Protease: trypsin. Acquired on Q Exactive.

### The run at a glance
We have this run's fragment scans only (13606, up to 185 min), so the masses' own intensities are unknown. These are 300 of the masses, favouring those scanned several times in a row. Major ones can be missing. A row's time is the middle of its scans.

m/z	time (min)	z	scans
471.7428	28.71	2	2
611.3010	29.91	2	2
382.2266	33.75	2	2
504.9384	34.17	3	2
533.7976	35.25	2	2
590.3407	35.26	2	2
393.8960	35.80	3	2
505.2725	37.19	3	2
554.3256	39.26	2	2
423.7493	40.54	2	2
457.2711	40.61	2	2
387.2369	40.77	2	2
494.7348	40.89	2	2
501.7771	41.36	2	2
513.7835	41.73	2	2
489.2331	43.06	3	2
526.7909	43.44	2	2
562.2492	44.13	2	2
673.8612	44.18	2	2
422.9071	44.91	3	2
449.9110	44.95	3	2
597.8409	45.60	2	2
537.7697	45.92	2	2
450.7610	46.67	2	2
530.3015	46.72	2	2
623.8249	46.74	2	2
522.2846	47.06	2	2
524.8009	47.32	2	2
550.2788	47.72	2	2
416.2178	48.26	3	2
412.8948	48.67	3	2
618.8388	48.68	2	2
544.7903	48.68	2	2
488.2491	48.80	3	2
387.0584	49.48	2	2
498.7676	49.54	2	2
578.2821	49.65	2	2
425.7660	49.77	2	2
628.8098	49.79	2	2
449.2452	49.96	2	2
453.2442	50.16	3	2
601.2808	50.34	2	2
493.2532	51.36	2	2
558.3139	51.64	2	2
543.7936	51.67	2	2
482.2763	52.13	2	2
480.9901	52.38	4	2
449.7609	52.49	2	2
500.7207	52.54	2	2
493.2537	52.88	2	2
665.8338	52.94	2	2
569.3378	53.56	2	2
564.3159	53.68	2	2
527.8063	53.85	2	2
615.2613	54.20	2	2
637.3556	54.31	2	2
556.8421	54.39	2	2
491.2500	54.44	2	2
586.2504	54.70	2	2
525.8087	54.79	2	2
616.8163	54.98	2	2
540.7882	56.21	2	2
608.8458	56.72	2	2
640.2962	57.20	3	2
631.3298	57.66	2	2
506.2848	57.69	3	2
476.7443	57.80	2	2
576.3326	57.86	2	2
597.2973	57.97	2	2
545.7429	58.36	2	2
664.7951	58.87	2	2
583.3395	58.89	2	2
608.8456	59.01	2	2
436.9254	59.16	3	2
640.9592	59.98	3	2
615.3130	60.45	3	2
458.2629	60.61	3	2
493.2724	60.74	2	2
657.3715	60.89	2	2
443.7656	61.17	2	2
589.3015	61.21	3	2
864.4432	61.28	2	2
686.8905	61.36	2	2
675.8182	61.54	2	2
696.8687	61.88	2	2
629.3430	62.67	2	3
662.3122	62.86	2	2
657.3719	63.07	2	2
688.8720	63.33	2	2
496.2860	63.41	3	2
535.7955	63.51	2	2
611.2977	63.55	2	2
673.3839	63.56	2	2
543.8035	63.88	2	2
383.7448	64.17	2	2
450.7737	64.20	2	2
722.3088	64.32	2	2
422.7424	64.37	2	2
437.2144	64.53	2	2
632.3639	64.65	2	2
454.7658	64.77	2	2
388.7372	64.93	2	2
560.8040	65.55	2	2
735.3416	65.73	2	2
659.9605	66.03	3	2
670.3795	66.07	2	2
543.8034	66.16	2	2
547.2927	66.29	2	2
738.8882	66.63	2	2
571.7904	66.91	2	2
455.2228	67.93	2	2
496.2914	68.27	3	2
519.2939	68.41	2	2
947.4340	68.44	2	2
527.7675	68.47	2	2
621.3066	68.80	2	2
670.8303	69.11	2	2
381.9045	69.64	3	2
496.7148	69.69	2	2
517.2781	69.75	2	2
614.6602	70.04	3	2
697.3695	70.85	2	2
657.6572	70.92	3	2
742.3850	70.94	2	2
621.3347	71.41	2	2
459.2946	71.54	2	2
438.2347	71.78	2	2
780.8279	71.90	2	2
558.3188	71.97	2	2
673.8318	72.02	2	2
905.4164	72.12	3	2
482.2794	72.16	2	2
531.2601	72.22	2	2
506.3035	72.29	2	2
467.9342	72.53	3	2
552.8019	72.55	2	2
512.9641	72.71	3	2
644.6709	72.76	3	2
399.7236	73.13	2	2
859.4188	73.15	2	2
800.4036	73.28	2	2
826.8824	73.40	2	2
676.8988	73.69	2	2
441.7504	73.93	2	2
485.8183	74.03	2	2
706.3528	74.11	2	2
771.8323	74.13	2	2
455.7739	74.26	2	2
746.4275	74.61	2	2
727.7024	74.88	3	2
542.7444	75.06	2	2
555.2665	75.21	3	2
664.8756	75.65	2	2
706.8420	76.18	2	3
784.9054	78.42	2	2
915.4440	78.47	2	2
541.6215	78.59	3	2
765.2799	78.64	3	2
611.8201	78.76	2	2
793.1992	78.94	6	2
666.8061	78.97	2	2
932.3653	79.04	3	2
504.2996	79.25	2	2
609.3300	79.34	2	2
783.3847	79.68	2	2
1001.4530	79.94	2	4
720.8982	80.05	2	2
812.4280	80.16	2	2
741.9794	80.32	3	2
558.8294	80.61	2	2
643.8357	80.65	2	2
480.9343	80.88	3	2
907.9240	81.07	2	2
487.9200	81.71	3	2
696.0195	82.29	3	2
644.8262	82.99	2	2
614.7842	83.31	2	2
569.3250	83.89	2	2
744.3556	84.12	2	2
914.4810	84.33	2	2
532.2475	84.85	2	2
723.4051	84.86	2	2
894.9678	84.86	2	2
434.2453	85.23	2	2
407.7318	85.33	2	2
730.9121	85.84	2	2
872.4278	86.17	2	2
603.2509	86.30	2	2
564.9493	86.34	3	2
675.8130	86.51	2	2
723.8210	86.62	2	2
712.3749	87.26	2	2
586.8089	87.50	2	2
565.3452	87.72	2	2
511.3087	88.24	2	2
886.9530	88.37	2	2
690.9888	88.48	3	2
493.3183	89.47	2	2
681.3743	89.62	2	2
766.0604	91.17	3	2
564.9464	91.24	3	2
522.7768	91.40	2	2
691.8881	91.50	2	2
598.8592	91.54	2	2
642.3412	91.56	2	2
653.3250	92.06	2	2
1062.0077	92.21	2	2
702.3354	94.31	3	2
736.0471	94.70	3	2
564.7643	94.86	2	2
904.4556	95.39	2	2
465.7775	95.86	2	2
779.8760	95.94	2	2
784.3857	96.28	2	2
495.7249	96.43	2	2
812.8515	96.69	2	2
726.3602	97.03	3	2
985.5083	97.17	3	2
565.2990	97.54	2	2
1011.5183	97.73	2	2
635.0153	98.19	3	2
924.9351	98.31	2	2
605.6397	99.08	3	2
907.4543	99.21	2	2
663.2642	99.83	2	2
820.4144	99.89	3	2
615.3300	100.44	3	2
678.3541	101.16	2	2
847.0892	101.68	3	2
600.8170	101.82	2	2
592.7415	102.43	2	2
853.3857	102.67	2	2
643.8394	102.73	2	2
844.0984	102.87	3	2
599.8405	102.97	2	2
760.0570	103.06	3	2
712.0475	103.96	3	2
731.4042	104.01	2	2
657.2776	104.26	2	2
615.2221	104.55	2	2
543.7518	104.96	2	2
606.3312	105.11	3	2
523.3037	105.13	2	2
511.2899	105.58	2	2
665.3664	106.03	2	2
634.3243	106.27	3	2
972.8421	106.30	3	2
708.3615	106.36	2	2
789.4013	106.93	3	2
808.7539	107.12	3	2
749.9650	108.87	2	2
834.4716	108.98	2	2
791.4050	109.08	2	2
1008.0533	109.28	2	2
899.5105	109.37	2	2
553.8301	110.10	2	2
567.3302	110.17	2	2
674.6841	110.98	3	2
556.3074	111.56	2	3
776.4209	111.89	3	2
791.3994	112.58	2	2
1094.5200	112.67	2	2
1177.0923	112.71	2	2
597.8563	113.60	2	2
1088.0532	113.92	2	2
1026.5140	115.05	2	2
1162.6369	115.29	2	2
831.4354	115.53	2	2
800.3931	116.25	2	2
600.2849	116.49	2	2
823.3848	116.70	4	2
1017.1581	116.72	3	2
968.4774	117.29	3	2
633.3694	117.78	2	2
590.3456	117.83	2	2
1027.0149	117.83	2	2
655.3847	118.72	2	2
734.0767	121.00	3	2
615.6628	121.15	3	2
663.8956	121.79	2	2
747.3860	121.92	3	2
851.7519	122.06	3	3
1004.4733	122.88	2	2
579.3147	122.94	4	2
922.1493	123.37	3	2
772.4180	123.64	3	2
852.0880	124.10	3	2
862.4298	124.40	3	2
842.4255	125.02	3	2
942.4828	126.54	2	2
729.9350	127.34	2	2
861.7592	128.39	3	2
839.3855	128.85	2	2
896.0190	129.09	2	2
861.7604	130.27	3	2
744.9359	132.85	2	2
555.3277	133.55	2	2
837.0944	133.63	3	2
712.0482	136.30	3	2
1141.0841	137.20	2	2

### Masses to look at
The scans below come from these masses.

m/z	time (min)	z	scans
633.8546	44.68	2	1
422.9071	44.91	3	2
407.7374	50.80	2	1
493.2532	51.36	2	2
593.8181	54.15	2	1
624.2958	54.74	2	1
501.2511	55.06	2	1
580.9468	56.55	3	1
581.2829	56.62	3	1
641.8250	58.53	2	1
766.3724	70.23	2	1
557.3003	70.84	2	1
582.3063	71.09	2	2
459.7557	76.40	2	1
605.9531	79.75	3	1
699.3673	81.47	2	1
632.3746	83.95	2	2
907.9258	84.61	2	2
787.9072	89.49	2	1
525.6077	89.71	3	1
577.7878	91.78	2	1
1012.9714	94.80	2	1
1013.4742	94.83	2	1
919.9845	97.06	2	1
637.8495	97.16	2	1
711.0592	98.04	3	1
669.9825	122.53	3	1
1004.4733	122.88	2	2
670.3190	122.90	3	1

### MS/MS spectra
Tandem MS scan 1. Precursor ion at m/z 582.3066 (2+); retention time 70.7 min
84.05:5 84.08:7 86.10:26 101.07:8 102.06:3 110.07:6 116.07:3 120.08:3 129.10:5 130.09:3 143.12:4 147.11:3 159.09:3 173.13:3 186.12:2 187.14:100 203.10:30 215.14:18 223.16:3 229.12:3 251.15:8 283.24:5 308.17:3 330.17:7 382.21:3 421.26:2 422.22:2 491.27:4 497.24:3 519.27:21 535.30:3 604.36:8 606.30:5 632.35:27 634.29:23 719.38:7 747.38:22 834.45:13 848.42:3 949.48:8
Best candidate: TIDPNGLHIPS
Posterior probability: 65%
Annotation:
m/z 187.14: a2
m/z 203.10: y2
m/z 632.35: internal PNGLHI
m/z 86.10: immonium L/I
m/z 519.27: internal PNGLH
m/z 215.14: b2
m/z 834.45: y8
m/z 949.48: y9
m/z 251.15: internal LH
m/z 719.38: y7-H2O
m/z 330.17: b3
m/z 110.07: immonium H
m/z 223.16: internal LH-CO
m/z 848.42: b8
m/z 229.12: internal ID
m/z 308.17: internal GLH
m/z 382.21: internal PNGL
m/z 422.22: internal NGLH
m/z 421.26: internal GLHI

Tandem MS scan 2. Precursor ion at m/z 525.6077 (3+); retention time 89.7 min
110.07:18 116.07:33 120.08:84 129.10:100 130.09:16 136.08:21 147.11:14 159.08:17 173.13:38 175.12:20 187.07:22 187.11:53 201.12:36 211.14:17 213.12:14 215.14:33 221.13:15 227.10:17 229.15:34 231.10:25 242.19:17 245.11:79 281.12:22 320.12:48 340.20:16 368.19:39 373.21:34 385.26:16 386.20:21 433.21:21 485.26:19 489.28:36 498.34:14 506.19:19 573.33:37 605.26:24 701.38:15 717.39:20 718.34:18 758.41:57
Best candidate: ADVDGFLVGGASLKPE
Posterior probability: 99%
Annotation:
m/z 120.08: immonium F
m/z 245.11: y2
m/z 758.41: y8
m/z 187.11: y3^2+
m/z 320.12: internal DGF
m/z 573.33: y5
m/z 373.21: y3
m/z 605.26: b6
m/z 187.07: b2
m/z 433.21: internal DGFL
m/z 718.34: b7
m/z 159.08: a2
m/z 227.10: y2-H2O
m/z 701.38: y7

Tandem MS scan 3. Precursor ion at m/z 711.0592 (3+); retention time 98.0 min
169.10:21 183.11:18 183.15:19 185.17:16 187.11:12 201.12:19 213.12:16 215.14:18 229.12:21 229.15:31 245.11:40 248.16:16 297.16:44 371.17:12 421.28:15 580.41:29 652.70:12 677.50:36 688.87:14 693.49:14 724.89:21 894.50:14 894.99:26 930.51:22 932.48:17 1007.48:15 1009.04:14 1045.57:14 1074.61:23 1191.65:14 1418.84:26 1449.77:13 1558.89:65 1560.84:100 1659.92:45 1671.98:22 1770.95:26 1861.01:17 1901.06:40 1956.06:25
Best candidate: ATPAQVLANAFGLRQNEVTK picked at isotope +3
Posterior probability: 85%
Annotation:
m/z 1560.84: y14
m/z 1659.92: y15
m/z 297.16: internal PAQ
m/z 1770.95: y16-NH3
m/z 1956.06: y18
m/z 932.48: b18-NH3^2+
m/z 248.16: y2
m/z 1191.65: y10
m/z 688.87: y12^2+
m/z 894.50: y16^2+
m/z 652.70: y18^3+

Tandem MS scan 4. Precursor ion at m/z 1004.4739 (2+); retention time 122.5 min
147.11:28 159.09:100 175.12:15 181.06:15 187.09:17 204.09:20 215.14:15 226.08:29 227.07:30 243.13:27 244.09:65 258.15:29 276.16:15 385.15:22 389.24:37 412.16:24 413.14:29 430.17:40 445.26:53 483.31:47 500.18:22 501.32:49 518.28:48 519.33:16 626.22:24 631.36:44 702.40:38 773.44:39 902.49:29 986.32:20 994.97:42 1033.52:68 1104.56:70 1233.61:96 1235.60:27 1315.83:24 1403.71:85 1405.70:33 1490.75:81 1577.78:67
Best candidate: QDWSSGLEAMEAALELEK picked at isotope +1
Posterior probability: 99%
Annotation:
m/z 159.09: immonium W
m/z 1233.61: y11
m/z 1403.71: y13
m/z 1490.75: y14
m/z 1104.56: y10
m/z 1033.52: y9
m/z 1577.78: y15
m/z 244.09: b2
m/z 518.28: y4
m/z 631.36: y5
m/z 994.97: parent-H2O^2+
m/z 430.17: b3
m/z 773.44: y7
m/z 702.40: y6
m/z 389.24: y3
m/z 227.07: b2-NH3
m/z 902.49: y8
m/z 226.08: b2-H2O
m/z 413.14: b3-NH3
m/z 258.15: y2-H2O
m/z 147.11: y1
m/z 243.13: internal LE
m/z 412.16: b3-H2O
m/z 500.18: b4-NH3
m/z 215.14: internal LE-CO
m/z 276.16: y2

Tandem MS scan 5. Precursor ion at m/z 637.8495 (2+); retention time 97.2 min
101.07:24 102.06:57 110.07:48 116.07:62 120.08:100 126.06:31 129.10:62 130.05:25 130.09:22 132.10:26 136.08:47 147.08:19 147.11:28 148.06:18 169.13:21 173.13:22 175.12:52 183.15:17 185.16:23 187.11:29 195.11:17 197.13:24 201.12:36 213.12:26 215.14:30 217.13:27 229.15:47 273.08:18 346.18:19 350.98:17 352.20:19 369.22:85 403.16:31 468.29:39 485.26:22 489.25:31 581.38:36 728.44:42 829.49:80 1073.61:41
Best candidate: SNPFTFLVPPR
Posterior probability: 99%
Annotation:
m/z 120.08: immonium F
m/z 369.22: y3
m/z 829.49: y7
m/z 175.12: y1
m/z 728.44: y6
m/z 1073.61: y9
m/z 468.29: y4
m/z 581.38: y5
m/z 352.20: y3-NH3
m/z 346.18: internal PFT

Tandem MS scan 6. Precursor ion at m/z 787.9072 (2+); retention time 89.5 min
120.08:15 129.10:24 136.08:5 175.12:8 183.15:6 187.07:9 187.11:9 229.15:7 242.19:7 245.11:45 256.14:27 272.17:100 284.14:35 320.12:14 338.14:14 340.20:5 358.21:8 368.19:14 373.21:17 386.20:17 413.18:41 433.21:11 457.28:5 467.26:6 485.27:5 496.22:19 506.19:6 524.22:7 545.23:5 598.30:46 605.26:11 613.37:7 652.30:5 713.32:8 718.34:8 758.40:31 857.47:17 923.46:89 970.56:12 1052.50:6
The same neutral mass as scan 2, at another charge and at about the same time. The peaks in common include that scan's b2, b6, b7, y2, y3 and y8.
Best candidate: ADVDGFLVGGASLKPE
Posterior probability: 90%
Annotation:
m/z 245.11: y2
m/z 758.40: y8
m/z 373.21: y3
m/z 857.47: y9
m/z 120.08: immonium F
m/z 320.12: internal DGF
m/z 970.56: y10
m/z 605.26: b6
m/z 433.21: internal DGFL
m/z 187.07: b2
m/z 718.34: b7

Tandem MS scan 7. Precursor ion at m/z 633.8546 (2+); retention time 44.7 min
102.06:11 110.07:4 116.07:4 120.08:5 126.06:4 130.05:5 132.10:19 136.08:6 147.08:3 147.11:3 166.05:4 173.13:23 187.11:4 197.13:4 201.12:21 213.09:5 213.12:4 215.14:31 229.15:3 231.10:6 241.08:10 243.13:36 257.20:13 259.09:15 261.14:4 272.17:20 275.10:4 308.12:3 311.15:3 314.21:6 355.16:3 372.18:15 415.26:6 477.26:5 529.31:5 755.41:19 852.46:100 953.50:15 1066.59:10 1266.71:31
Best candidate: SIITPPEKEPR
Posterior probability: 99%
Annotation:
m/z 852.46: y7
m/z 1266.71: parent
m/z 215.14: internal IT
m/z 173.13: a2
m/z 201.12: b2
m/z 272.17: y2
m/z 755.41: y6
m/z 953.50: y8
m/z 102.06: immonium E
m/z 1066.59: y9
m/z 415.26: b4
m/z 314.21: b3
m/z 477.26: y8^2+
m/z 529.31: y4
m/z 197.13: internal IT-H2O

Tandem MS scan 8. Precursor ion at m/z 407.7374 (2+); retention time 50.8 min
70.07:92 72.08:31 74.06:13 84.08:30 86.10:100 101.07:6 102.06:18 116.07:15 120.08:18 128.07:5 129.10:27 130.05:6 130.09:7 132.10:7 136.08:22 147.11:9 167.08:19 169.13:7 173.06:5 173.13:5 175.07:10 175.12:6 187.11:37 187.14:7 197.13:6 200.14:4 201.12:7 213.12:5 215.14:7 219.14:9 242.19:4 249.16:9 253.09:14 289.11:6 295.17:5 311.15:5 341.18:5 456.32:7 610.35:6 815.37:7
Best candidate: no peptide assigned

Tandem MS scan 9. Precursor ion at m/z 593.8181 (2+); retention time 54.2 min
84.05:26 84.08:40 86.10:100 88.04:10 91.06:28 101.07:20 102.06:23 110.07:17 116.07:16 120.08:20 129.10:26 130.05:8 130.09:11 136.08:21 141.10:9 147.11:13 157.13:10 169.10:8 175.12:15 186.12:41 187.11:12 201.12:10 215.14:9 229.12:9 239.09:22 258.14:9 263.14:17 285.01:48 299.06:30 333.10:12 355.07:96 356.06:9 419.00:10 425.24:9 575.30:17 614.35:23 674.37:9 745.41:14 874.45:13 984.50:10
Best candidate: LAQEAVADLEK
Posterior probability: 99%
Annotation:
m/z 86.10: immonium L/I
m/z 84.08: immonium K-NH3
m/z 129.10: y1-H2O
m/z 84.05: immonium E-H2O
m/z 102.06: immonium E
m/z 101.07: immonium Q
m/z 575.30: y5
m/z 745.41: y7
m/z 147.11: y1
m/z 874.45: y8
m/z 130.09: y1-NH3
m/z 157.13: a2
m/z 88.04: immonium D
m/z 984.50: y9-H2O
m/z 674.37: y6
m/z 258.14: y2-H2O

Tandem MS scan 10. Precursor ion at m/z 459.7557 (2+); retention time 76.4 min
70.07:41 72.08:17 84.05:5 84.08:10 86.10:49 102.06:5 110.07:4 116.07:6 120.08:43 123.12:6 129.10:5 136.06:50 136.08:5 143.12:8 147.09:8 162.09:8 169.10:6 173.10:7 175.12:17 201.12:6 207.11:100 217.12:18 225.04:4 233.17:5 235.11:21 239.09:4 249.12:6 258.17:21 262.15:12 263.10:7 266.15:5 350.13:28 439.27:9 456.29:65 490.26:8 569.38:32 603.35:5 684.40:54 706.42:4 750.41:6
Best candidate: SFDLPALR
Posterior probability: 95%
Annotation:
m/z 207.11: a2
m/z 456.29: y4
m/z 684.40: y6
m/z 86.10: immonium L/I
m/z 120.08: immonium F
m/z 70.07: immonium P
m/z 569.38: y5
m/z 350.13: b3
m/z 235.11: b2
m/z 175.12: y1
m/z 439.27: y4-NH3
m/z 263.10: internal FD
m/z 169.10: internal PA

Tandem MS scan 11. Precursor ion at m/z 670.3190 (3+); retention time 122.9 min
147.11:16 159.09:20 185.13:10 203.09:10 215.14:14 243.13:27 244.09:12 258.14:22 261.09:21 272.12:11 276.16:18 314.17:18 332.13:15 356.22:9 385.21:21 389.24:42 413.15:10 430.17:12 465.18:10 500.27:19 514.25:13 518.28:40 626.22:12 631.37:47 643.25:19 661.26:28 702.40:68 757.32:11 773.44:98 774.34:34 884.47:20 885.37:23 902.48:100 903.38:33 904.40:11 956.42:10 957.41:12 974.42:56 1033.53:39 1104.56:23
Best candidate: QDWSSGLEAMEAALELEK picked at isotope +2
Posterior probability: 99%
Annotation:
m/z 902.48: y8
m/z 773.44: y7
m/z 702.40: y6
m/z 974.42: b9
m/z 631.37: y5
m/z 389.24: y3
m/z 518.28: y4
m/z 1033.53: y9
m/z 774.34: b7
m/z 903.38: b8
m/z 661.26: b6
m/z 243.13: internal LE
m/z 885.37: b8-H2O
m/z 1104.56: y10
m/z 258.14: y2-H2O
m/z 261.09: internal ME
m/z 385.21: internal EAAL
m/z 159.09: immonium W
m/z 884.47: y8-H2O
m/z 500.27: y4-H2O
m/z 643.25: b6-H2O
m/z 314.17: internal LEA
m/z 276.16: y2
m/z 147.11: y1
m/z 332.13: internal EAM
m/z 215.14: internal LE-CO
m/z 244.09: b2
m/z 430.17: b3
m/z 272.12: internal EAA
m/z 757.32: b7-NH3
m/z 203.09: internal AM
m/z 956.42: b9-H2O
m/z 185.13: internal AL
m/z 413.15: b3-NH3
m/z 356.22: internal LEL

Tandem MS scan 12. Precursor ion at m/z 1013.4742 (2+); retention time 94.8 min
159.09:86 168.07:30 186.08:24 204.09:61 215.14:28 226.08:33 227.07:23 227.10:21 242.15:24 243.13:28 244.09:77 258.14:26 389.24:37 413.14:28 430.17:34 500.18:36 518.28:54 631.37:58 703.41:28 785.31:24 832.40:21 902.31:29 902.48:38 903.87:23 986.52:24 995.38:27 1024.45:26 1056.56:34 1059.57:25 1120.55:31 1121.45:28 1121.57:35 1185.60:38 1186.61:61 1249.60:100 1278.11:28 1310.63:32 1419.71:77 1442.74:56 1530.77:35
Best candidate: QDWSSGLEAM[+15.9949]EAALELEK picked at isotope +3
Posterior probability: 99%
Annotation:
m/z 1249.60: y11
m/z 159.09: immonium W
m/z 244.09: b2
m/z 1419.71: y13
m/z 1186.61: y11-CH4SO M+1
m/z 631.37: y5
m/z 1442.74: y14-CH4SO
m/z 518.28: y4
m/z 902.48: y8
m/z 1185.60: y11-CH4SO
m/z 389.24: y3
m/z 500.18: b4-NH3
m/z 430.17: b3
m/z 1056.56: y10-CH4SO
m/z 226.08: b2-H2O
m/z 1120.55: y10
m/z 215.14: internal LE-CO
m/z 243.13: internal LE
m/z 413.14: b3-NH3
m/z 1121.45: b10
m/z 258.14: y2-H2O
m/z 227.07: b2-NH3

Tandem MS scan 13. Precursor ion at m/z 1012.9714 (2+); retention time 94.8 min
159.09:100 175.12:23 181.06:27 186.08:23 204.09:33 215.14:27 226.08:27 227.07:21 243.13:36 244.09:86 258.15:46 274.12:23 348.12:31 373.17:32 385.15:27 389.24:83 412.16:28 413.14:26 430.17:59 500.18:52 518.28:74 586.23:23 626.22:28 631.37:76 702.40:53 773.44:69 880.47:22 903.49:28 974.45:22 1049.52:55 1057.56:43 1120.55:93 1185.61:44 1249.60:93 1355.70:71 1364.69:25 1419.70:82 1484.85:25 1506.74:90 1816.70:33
Best candidate: QDWSSGLEAM[+15.9949]EAALELEK picked at isotope +2
Posterior probability: 99%
Annotation:
m/z 159.09: immonium W
m/z 1249.60: y11
m/z 1120.55: y10
m/z 1506.74: y14
m/z 244.09: b2
m/z 389.24: y3
m/z 1419.70: y13
m/z 631.37: y5
m/z 518.28: y4
m/z 1355.70: y13-CH4SO
m/z 773.44: y7
m/z 430.17: b3
m/z 1049.52: y9
m/z 702.40: y6
m/z 500.18: b4-NH3
m/z 258.15: y2-H2O
m/z 1185.61: y11-CH4SO
m/z 243.13: internal LE
m/z 348.12: internal EAM[+15.9949]
m/z 412.16: b3-H2O
m/z 226.08: b2-H2O
m/z 215.14: internal LE-CO
m/z 413.14: b3-NH3
m/z 586.23: b5-H2O
m/z 274.12: internal WS
m/z 227.07: b2-NH3

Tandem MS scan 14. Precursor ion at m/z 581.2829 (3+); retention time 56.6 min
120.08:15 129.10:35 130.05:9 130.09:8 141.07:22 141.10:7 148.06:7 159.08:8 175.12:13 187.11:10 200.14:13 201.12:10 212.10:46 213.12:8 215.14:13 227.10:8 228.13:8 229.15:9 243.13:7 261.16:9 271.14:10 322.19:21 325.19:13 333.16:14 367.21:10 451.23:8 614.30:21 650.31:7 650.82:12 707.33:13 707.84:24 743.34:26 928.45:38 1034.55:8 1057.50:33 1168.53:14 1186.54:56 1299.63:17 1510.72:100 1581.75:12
Best candidate: GTAPNLEEGKEYEFR picked at isotope +2
Posterior probability: 99%
Annotation:
m/z 1510.72: y12
m/z 1186.54: y9
m/z 212.10: b3-H2O
m/z 928.45: y7
m/z 1057.50: y8
m/z 743.34: y5
m/z 707.84: y11^2+ M+1
m/z 141.07: b2-H2O
m/z 614.30: y4
m/z 322.19: y2
m/z 1299.63: y10
m/z 120.08: immonium F
m/z 1168.53: y9-H2O
m/z 200.14: internal NL-CO
m/z 325.19: internal PNL
m/z 707.33: y11^2+
m/z 175.12: y1
m/z 215.14: internal LE-CO
m/z 1581.75: y13
m/z 650.82: y10^2+ M+1
m/z 451.23: y3
m/z 228.13: internal NL
m/z 159.08: b2
m/z 243.13: internal LE
m/z 650.31: y10^2+

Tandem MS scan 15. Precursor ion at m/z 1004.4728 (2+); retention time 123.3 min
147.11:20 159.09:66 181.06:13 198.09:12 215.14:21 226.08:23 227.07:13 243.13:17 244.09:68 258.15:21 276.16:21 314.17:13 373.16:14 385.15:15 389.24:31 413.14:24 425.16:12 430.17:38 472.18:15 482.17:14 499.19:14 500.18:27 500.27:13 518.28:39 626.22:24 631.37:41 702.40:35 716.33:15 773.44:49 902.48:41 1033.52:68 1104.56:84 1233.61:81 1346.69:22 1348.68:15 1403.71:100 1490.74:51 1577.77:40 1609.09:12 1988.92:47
Best candidate: QDWSSGLEAMEAALELEK picked at isotope +1
Posterior probability: 99%
Annotation:
m/z 1403.71: y13
m/z 1104.56: y10
m/z 1233.61: y11
m/z 1033.52: y9
m/z 244.09: b2
m/z 159.09: immonium W
m/z 1490.74: y14
m/z 773.44: y7
m/z 902.48: y8
m/z 631.37: y5
m/z 1577.77: y15
m/z 518.28: y4
m/z 430.17: b3
m/z 702.40: y6
m/z 389.24: y3
m/z 500.18: b4-NH3
m/z 413.14: b3-NH3
m/z 226.08: b2-H2O
m/z 1346.69: y12
m/z 258.15: y2-H2O
m/z 276.16: y2
m/z 215.14: internal LE-CO
m/z 147.11: y1
m/z 243.13: internal LE
m/z 499.19: b4-H2O
m/z 500.27: y4-H2O
m/z 227.07: b2-NH3
m/z 314.17: internal LEA

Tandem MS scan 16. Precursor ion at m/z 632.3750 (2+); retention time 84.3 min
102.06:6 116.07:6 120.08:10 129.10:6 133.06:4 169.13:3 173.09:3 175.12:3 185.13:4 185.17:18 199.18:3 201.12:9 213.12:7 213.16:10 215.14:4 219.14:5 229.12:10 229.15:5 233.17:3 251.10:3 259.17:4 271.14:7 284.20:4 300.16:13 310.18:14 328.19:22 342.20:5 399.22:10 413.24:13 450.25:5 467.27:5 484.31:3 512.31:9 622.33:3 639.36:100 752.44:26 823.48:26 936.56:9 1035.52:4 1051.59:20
Best candidate: VLDLAIPVNRPG
Posterior probability: 99%
Annotation:
m/z 639.36: y6
m/z 752.44: y7
m/z 823.48: y8
m/z 328.19: b3
m/z 1051.59: y10
m/z 185.17: a2
m/z 310.18: b3-H2O
m/z 300.16: internal DLA
m/z 413.24: internal LDLA
m/z 213.16: b2
m/z 229.12: internal LD
m/z 512.31: b5
m/z 936.56: y9
m/z 201.12: internal LD-CO
m/z 467.27: internal PVNR
m/z 342.20: internal LDL
m/z 185.13: internal LA
m/z 622.33: y6-NH3
m/z 173.09: y2
m/z 484.31: a5

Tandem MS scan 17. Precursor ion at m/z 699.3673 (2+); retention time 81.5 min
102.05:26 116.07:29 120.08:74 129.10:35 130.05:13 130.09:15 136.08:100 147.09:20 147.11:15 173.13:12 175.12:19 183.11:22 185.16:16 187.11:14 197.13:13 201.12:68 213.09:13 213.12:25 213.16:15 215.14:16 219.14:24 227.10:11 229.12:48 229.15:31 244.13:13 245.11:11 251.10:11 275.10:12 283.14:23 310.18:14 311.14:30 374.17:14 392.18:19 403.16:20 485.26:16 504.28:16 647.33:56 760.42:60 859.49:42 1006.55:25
Best candidate: unknown

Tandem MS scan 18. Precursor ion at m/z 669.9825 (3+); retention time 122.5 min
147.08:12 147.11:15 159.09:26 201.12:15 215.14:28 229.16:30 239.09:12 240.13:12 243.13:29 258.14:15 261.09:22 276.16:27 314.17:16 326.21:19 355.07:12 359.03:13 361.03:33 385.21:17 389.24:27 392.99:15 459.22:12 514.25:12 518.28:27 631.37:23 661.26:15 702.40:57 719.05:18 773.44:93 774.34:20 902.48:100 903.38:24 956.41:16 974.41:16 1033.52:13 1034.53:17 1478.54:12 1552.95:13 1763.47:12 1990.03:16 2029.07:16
Best candidate: QDWSSGLEAMEAALELEK picked at isotope +1
Posterior probability: 99%
Annotation:
m/z 902.48: y8
m/z 773.44: y7
m/z 702.40: y6
m/z 243.13: internal LE
m/z 215.14: internal LE-CO
m/z 276.16: y2
m/z 518.28: y4
m/z 389.24: y3
m/z 159.09: immonium W
m/z 903.38: b8
m/z 631.37: y5
m/z 261.09: internal ME
m/z 774.34: b7
m/z 385.21: internal EAAL
m/z 1034.53: y9 M+1
m/z 974.41: b9
m/z 314.17: internal LEA
m/z 956.41: b9-H2O
m/z 147.11: y1
m/z 258.14: y2-H2O
m/z 661.26: b6
m/z 1033.52: y9

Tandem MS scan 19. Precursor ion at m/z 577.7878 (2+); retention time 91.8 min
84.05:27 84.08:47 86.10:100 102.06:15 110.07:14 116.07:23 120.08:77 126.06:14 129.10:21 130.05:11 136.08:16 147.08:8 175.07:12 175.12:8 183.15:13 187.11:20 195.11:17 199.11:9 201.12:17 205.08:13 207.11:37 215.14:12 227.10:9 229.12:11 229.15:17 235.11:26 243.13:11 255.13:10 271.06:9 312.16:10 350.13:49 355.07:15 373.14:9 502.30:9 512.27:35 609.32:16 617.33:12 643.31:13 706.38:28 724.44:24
Best candidate: SFDVPPPPIDA
Posterior probability: 99%
Annotation:
m/z 86.10: immonium L/I
m/z 120.08: immonium F
m/z 350.13: b3
m/z 207.11: a2
m/z 512.27: y5
m/z 706.38: y7
m/z 235.11: b2
m/z 195.11: internal PP
m/z 201.12: internal ID-CO
m/z 609.32: y6
m/z 205.08: y2
m/z 643.31: b6
m/z 617.33: internal PPPPID
m/z 229.12: internal ID
m/z 312.16: internal DVP
m/z 502.30: internal PPPPI

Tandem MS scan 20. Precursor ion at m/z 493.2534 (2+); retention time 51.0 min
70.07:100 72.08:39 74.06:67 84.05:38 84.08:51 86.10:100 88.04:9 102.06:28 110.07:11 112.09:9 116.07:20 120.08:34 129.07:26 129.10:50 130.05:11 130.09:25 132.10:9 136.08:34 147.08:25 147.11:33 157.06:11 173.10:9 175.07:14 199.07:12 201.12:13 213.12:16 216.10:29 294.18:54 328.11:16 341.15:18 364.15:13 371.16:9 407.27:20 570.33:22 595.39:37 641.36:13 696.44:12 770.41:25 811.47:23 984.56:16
Best candidate: TNEAYLFK
Posterior probability: 99%
Annotation:
m/z 86.10: immonium L/I
m/z 74.06: a1
m/z 294.18: y2
m/z 84.08: immonium K-NH3
m/z 129.10: y1-H2O
m/z 84.05: immonium E-H2O
m/z 120.08: immonium F
m/z 136.08: immonium Y
m/z 147.11: y1
m/z 216.10: b2
m/z 102.06: immonium E
m/z 130.09: y1-NH3
m/z 770.41: y6
m/z 570.33: y4
m/z 407.27: y3
m/z 328.11: b3-NH3
m/z 641.36: y5
m/z 364.15: internal EAY
m/z 199.07: b2-NH3

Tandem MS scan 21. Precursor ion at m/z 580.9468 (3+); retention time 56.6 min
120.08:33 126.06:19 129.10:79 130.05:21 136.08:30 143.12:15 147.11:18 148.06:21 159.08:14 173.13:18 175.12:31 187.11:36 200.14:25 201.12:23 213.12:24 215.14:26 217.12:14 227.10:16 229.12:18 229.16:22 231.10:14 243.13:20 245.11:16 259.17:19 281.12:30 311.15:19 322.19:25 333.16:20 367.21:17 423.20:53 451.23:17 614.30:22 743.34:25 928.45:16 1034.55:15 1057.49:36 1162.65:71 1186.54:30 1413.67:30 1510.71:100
Best candidate: GTAPNLEEGKEYEFR picked at isotope +1
Posterior probability: 99%
Annotation:
m/z 1510.71: y12
m/z 423.20: b5-H2O
m/z 1057.49: y8
m/z 120.08: immonium F
m/z 175.12: y1
m/z 1186.54: y9
m/z 136.08: immonium Y
m/z 1413.67: y11
m/z 215.14: internal LE-CO
m/z 322.19: y2
m/z 743.34: y5
m/z 614.30: y4
m/z 243.13: internal LE
m/z 451.23: y3
m/z 928.45: y7
m/z 159.08: b2

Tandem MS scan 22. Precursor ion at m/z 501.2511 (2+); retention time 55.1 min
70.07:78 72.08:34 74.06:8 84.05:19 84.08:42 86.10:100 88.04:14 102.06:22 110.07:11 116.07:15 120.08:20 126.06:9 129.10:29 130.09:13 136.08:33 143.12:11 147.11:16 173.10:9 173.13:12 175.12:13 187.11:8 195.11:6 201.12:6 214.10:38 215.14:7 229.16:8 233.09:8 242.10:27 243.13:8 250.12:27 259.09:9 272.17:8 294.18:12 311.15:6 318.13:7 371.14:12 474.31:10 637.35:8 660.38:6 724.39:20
Best candidate: NYSTELFK
Posterior probability: 80%
Annotation:
m/z 86.10: immonium L/I
m/z 84.08: immonium K-NH3
m/z 136.08: immonium Y
m/z 129.10: y1-H2O
m/z 250.12: a2
m/z 102.06: immonium E
m/z 724.39: y6
m/z 120.08: immonium F
m/z 84.05: immonium E-H2O
m/z 147.11: y1
m/z 130.09: y1-NH3
m/z 294.18: y2
m/z 74.06: immonium T
m/z 637.35: y5
m/z 318.13: internal STE

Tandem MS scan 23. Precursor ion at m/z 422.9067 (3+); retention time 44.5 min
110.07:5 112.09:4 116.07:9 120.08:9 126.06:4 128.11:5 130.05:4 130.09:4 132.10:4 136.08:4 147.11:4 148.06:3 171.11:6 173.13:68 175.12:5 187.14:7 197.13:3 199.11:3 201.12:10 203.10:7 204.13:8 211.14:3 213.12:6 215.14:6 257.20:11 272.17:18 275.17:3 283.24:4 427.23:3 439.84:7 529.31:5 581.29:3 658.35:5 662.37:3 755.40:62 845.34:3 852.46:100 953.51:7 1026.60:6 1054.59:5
The same neutral mass as scan 7, at another charge and at about the same time. Recurring here: scan 7's b2, y2, y4, y6, y7 and y8.
Best candidate: SIITPPEKEPR
Posterior probability: 99%
Annotation:
m/z 852.46: y7
m/z 173.13: a2
m/z 755.40: y6
m/z 272.17: y2
m/z 201.12: b2
m/z 187.14: internal IT-CO
m/z 953.51: y8
m/z 215.14: internal IT
m/z 171.11: internal TP-CO
m/z 529.31: y4
m/z 175.12: y1
m/z 658.35: y5
m/z 112.09: immonium R-NH3
m/z 199.11: internal TP
m/z 197.13: internal IT-H2O
m/z 581.29: internal PPEKE

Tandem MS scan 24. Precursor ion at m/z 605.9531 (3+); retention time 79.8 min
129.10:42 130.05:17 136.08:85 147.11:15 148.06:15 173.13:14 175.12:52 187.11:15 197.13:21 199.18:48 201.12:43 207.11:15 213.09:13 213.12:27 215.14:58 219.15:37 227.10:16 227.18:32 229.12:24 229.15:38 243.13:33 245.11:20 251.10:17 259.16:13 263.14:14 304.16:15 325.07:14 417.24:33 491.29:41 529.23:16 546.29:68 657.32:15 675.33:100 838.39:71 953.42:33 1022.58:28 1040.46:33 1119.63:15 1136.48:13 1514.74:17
Best candidate: ILEASFNSDYEEIER picked at isotope +1
Posterior probability: 99%
Annotation:
m/z 675.33: y5
m/z 136.08: immonium Y
m/z 838.39: y6
m/z 546.29: y4
m/z 215.14: internal LE-CO
m/z 175.12: y1
m/z 199.18: a2
m/z 953.42: y7
m/z 243.13: internal LE
m/z 417.24: y3
m/z 1040.46: y8
m/z 227.18: b2
m/z 304.16: y2
m/z 657.32: y5-H2O
m/z 1136.48: y9-H2O

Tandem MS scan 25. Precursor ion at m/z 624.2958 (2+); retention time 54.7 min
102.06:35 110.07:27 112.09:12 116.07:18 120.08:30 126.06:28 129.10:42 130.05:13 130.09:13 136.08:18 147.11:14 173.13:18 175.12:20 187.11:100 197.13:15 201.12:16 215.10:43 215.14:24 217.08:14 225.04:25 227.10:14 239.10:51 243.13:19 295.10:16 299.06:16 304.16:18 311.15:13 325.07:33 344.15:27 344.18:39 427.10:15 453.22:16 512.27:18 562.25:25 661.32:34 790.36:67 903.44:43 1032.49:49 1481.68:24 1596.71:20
Best candidate: DVEIEVEEER picked at isotope +1
Posterior probability: 99%
Annotation:
m/z 187.11: a2
m/z 790.36: y6
m/z 1032.49: y8
m/z 903.44: y7
m/z 215.10: b2
m/z 102.06: immonium E
m/z 661.32: y5
m/z 344.15: b3
m/z 562.25: y4
m/z 175.12: y1
m/z 304.16: y2
m/z 112.09: immonium R-NH3

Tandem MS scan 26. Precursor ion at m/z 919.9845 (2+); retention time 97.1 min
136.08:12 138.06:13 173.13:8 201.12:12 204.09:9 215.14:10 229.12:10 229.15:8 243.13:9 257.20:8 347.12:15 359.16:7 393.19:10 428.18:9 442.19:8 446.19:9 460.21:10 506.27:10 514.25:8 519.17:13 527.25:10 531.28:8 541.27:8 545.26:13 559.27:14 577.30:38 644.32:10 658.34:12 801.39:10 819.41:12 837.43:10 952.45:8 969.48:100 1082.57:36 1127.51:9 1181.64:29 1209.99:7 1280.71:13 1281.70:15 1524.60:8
Best candidate: LSSGDVVVIPASHPFSIN
Posterior probability: 90%
Annotation:
m/z 969.48: y9
m/z 577.30: y5
m/z 1082.57: y10
m/z 1181.64: y11
m/z 347.12: internal SSGD
m/z 1281.70: y12 M+1
m/z 559.27: b6
m/z 1280.71: y12
m/z 201.12: b2
m/z 658.34: b7
m/z 229.12: y2-NH3
m/z 801.39: y7
m/z 460.21: b5
m/z 393.19: internal PASH
m/z 541.27: b6-H2O
m/z 531.28: a6
m/z 173.13: a2
m/z 442.19: b5-H2O
m/z 952.45: y9-NH3
m/z 359.16: internal SGDV

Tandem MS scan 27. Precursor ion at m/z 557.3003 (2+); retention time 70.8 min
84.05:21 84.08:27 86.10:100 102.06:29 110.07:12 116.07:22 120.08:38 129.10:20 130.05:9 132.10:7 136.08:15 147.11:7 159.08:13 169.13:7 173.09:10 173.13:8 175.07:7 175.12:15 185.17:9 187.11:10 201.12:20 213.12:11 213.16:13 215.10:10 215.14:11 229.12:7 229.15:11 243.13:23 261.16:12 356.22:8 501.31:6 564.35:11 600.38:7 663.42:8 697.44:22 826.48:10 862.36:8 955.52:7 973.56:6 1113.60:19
Best candidate: SAEYVLLYR
Posterior probability: 90%
Annotation:
m/z 86.10: immonium L/I
m/z 102.06: immonium E
m/z 84.05: immonium E-H2O
m/z 1113.60: parent
m/z 175.12: y1
m/z 136.08: immonium Y
m/z 159.08: b2
m/z 564.35: y4
m/z 826.48: y6
m/z 663.42: y5
m/z 955.52: y7

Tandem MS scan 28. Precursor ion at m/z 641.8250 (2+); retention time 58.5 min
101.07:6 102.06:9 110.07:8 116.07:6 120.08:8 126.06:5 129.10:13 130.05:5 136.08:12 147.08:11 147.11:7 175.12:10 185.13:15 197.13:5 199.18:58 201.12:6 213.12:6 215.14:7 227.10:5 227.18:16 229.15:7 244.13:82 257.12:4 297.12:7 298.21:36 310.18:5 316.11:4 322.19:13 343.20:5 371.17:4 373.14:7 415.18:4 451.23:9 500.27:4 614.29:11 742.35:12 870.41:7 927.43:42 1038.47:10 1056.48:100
Best candidate: LIEGQQYEFR
Posterior probability: 99%
Annotation:
m/z 1056.48: y8
m/z 199.18: a2
m/z 927.43: y7
m/z 227.18: b2
m/z 322.19: y2
m/z 742.35: y5
m/z 136.08: immonium Y
m/z 614.29: y4
m/z 1038.47: y8-H2O
m/z 175.12: y1
m/z 451.23: y3
m/z 102.06: immonium E
m/z 120.08: immonium F
m/z 870.41: y6
m/z 101.07: immonium Q
m/z 257.12: internal QQ

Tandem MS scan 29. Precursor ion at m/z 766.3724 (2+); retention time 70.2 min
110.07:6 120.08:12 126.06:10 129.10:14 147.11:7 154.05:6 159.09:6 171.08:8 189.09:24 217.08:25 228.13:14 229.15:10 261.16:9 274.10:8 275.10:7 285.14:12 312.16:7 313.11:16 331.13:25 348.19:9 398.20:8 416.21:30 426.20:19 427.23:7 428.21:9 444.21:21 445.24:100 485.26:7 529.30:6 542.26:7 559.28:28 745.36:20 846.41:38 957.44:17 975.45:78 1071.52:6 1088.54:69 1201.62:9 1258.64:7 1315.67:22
Best candidate: SEGGLIETWNPSNK
Posterior probability: 99%
Annotation:
m/z 445.24: y4
m/z 975.45: y8
m/z 1088.54: y9
m/z 846.41: y7
m/z 416.21: a5
m/z 559.28: y5
m/z 217.08: b2
m/z 331.13: b4
m/z 189.09: a2
m/z 1315.67: y12
m/z 444.21: b5
m/z 745.36: y6
m/z 426.20: b5-H2O
m/z 957.44: y8-H2O
m/z 313.11: b4-H2O
m/z 129.10: y1-H2O
m/z 228.13: internal GGL
m/z 428.21: y4-NH3
m/z 1201.62: y10
m/z 348.19: y3
m/z 261.16: y2
m/z 274.10: b3
m/z 542.26: y5-NH3
m/z 1258.64: y11
m/z 147.11: y1
m/z 427.23: y4-H2O
m/z 159.09: immonium W
m/z 1071.52: y9-NH3

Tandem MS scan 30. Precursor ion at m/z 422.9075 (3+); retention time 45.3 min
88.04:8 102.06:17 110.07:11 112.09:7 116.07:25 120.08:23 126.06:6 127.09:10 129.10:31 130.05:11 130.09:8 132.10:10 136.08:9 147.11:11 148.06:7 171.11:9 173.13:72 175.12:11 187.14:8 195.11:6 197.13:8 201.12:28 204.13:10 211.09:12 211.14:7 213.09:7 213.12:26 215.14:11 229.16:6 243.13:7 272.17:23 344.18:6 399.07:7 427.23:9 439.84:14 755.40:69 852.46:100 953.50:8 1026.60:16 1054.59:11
Same precursor as scan 23. Shared peaks include scan 23's b2, y1, y2, y6, y7 and y8.
Best candidate: SIITPPEKEPR
Posterior probability: 99%
Annotation:
m/z 852.46: y7
m/z 173.13: a2
m/z 755.40: y6
m/z 201.12: b2
m/z 272.17: y2
m/z 102.06: immonium E
m/z 215.14: internal IT
m/z 175.12: y1
m/z 187.14: internal IT-CO
m/z 197.13: internal IT-H2O
m/z 953.50: y8
m/z 112.09: immonium R-NH3
m/z 195.11: internal PP

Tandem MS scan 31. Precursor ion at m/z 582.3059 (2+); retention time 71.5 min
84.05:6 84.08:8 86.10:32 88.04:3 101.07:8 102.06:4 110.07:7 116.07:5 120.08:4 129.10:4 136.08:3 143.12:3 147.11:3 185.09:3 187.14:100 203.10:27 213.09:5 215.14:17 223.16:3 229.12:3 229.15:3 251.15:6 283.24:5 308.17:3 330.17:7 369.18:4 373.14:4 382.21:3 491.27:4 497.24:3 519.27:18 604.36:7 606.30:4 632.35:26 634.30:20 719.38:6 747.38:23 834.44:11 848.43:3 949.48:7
Best candidate: TIDPNGLHIPS
Posterior probability: 70%
Annotation:
m/z 187.14: a2
m/z 86.10: immonium L/I
m/z 203.10: y2
m/z 632.35: internal PNGLHI
m/z 519.27: internal PNGLH
m/z 215.14: b2
m/z 834.44: y8
m/z 110.07: immonium H
m/z 330.17: b3
m/z 949.48: y9
m/z 251.15: internal LH
m/z 719.38: y7-H2O
m/z 213.09: internal DP
m/z 88.04: y1-H2O
m/z 229.12: internal ID
m/z 848.43: b8
m/z 308.17: internal GLH
m/z 223.16: internal LH-CO
m/z 382.21: internal PNGL
m/z 185.09: y2-H2O

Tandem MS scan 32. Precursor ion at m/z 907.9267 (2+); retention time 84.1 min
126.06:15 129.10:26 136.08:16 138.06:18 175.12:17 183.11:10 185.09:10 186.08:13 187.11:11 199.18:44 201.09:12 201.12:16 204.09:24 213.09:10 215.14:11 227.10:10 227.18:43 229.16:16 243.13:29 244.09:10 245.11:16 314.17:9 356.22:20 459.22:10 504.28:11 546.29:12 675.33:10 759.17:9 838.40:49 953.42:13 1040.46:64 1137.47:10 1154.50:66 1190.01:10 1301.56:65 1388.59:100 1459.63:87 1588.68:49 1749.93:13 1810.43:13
Best candidate: ILEASFNSDYEEIER
Posterior probability: 99%
Annotation:
m/z 1388.59: y11
m/z 1459.63: y12
m/z 1154.50: y9
m/z 1301.56: y10
m/z 1040.46: y8
m/z 1588.68: y13
m/z 838.40: y6
m/z 199.18: a2
m/z 227.18: b2
m/z 243.13: internal LE
m/z 356.22: b3
m/z 175.12: y1
m/z 136.08: immonium Y
m/z 953.42: y7
m/z 546.29: y4
m/z 201.09: internal EA
m/z 215.14: internal LE-CO
m/z 1137.47: y9-NH3
m/z 675.33: y5
m/z 314.17: internal LEA

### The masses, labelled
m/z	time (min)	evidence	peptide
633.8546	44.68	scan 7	SIITPPEKEPR
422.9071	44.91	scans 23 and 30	SIITPPEKEPR
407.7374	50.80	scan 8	no label
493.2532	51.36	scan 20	TNEAYLFK
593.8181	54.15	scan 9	LAQEAVADLEK
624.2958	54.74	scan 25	DVEIEVEEER picked at isotope +1
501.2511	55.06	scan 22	NYSTELFK (uncertain)
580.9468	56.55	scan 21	GTAPNLEEGKEYEFR picked at isotope +1
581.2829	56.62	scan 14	GTAPNLEEGKEYEFR picked at isotope +2
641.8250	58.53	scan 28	LIEGQQYEFR
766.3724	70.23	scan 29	SEGGLIETWNPSNK
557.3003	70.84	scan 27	SAEYVLLYR
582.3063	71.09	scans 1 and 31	TIDPNGLHIPS (uncertain)
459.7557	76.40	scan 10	SFDLPALR
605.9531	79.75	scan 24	ILEASFNSDYEEIER picked at isotope +1
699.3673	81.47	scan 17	no label
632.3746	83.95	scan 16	VLDLAIPVNRPG
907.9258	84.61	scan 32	ILEASFNSDYEEIER
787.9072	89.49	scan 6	ADVDGFLVGGASLKPE
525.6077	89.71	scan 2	ADVDGFLVGGASLKPE
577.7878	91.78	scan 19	SFDVPPPPIDA
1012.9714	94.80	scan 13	QDWSSGLEAM[+15.9949]EAALELEK picked at isotope +2
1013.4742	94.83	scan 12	QDWSSGLEAM[+15.9949]EAALELEK picked at isotope +3
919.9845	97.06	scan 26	LSSGDVVVIPASHPFSIN
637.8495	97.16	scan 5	SNPFTFLVPPR
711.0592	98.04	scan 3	ATPAQVLANAFGLRQNEVTK picked at isotope +3
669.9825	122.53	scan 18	QDWSSGLEAMEAALELEK picked at isotope +1
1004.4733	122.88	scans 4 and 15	QDWSSGLEAMEAALELEK picked at isotope +1
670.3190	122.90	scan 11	QDWSSGLEAMEAALELEK picked at isotope +2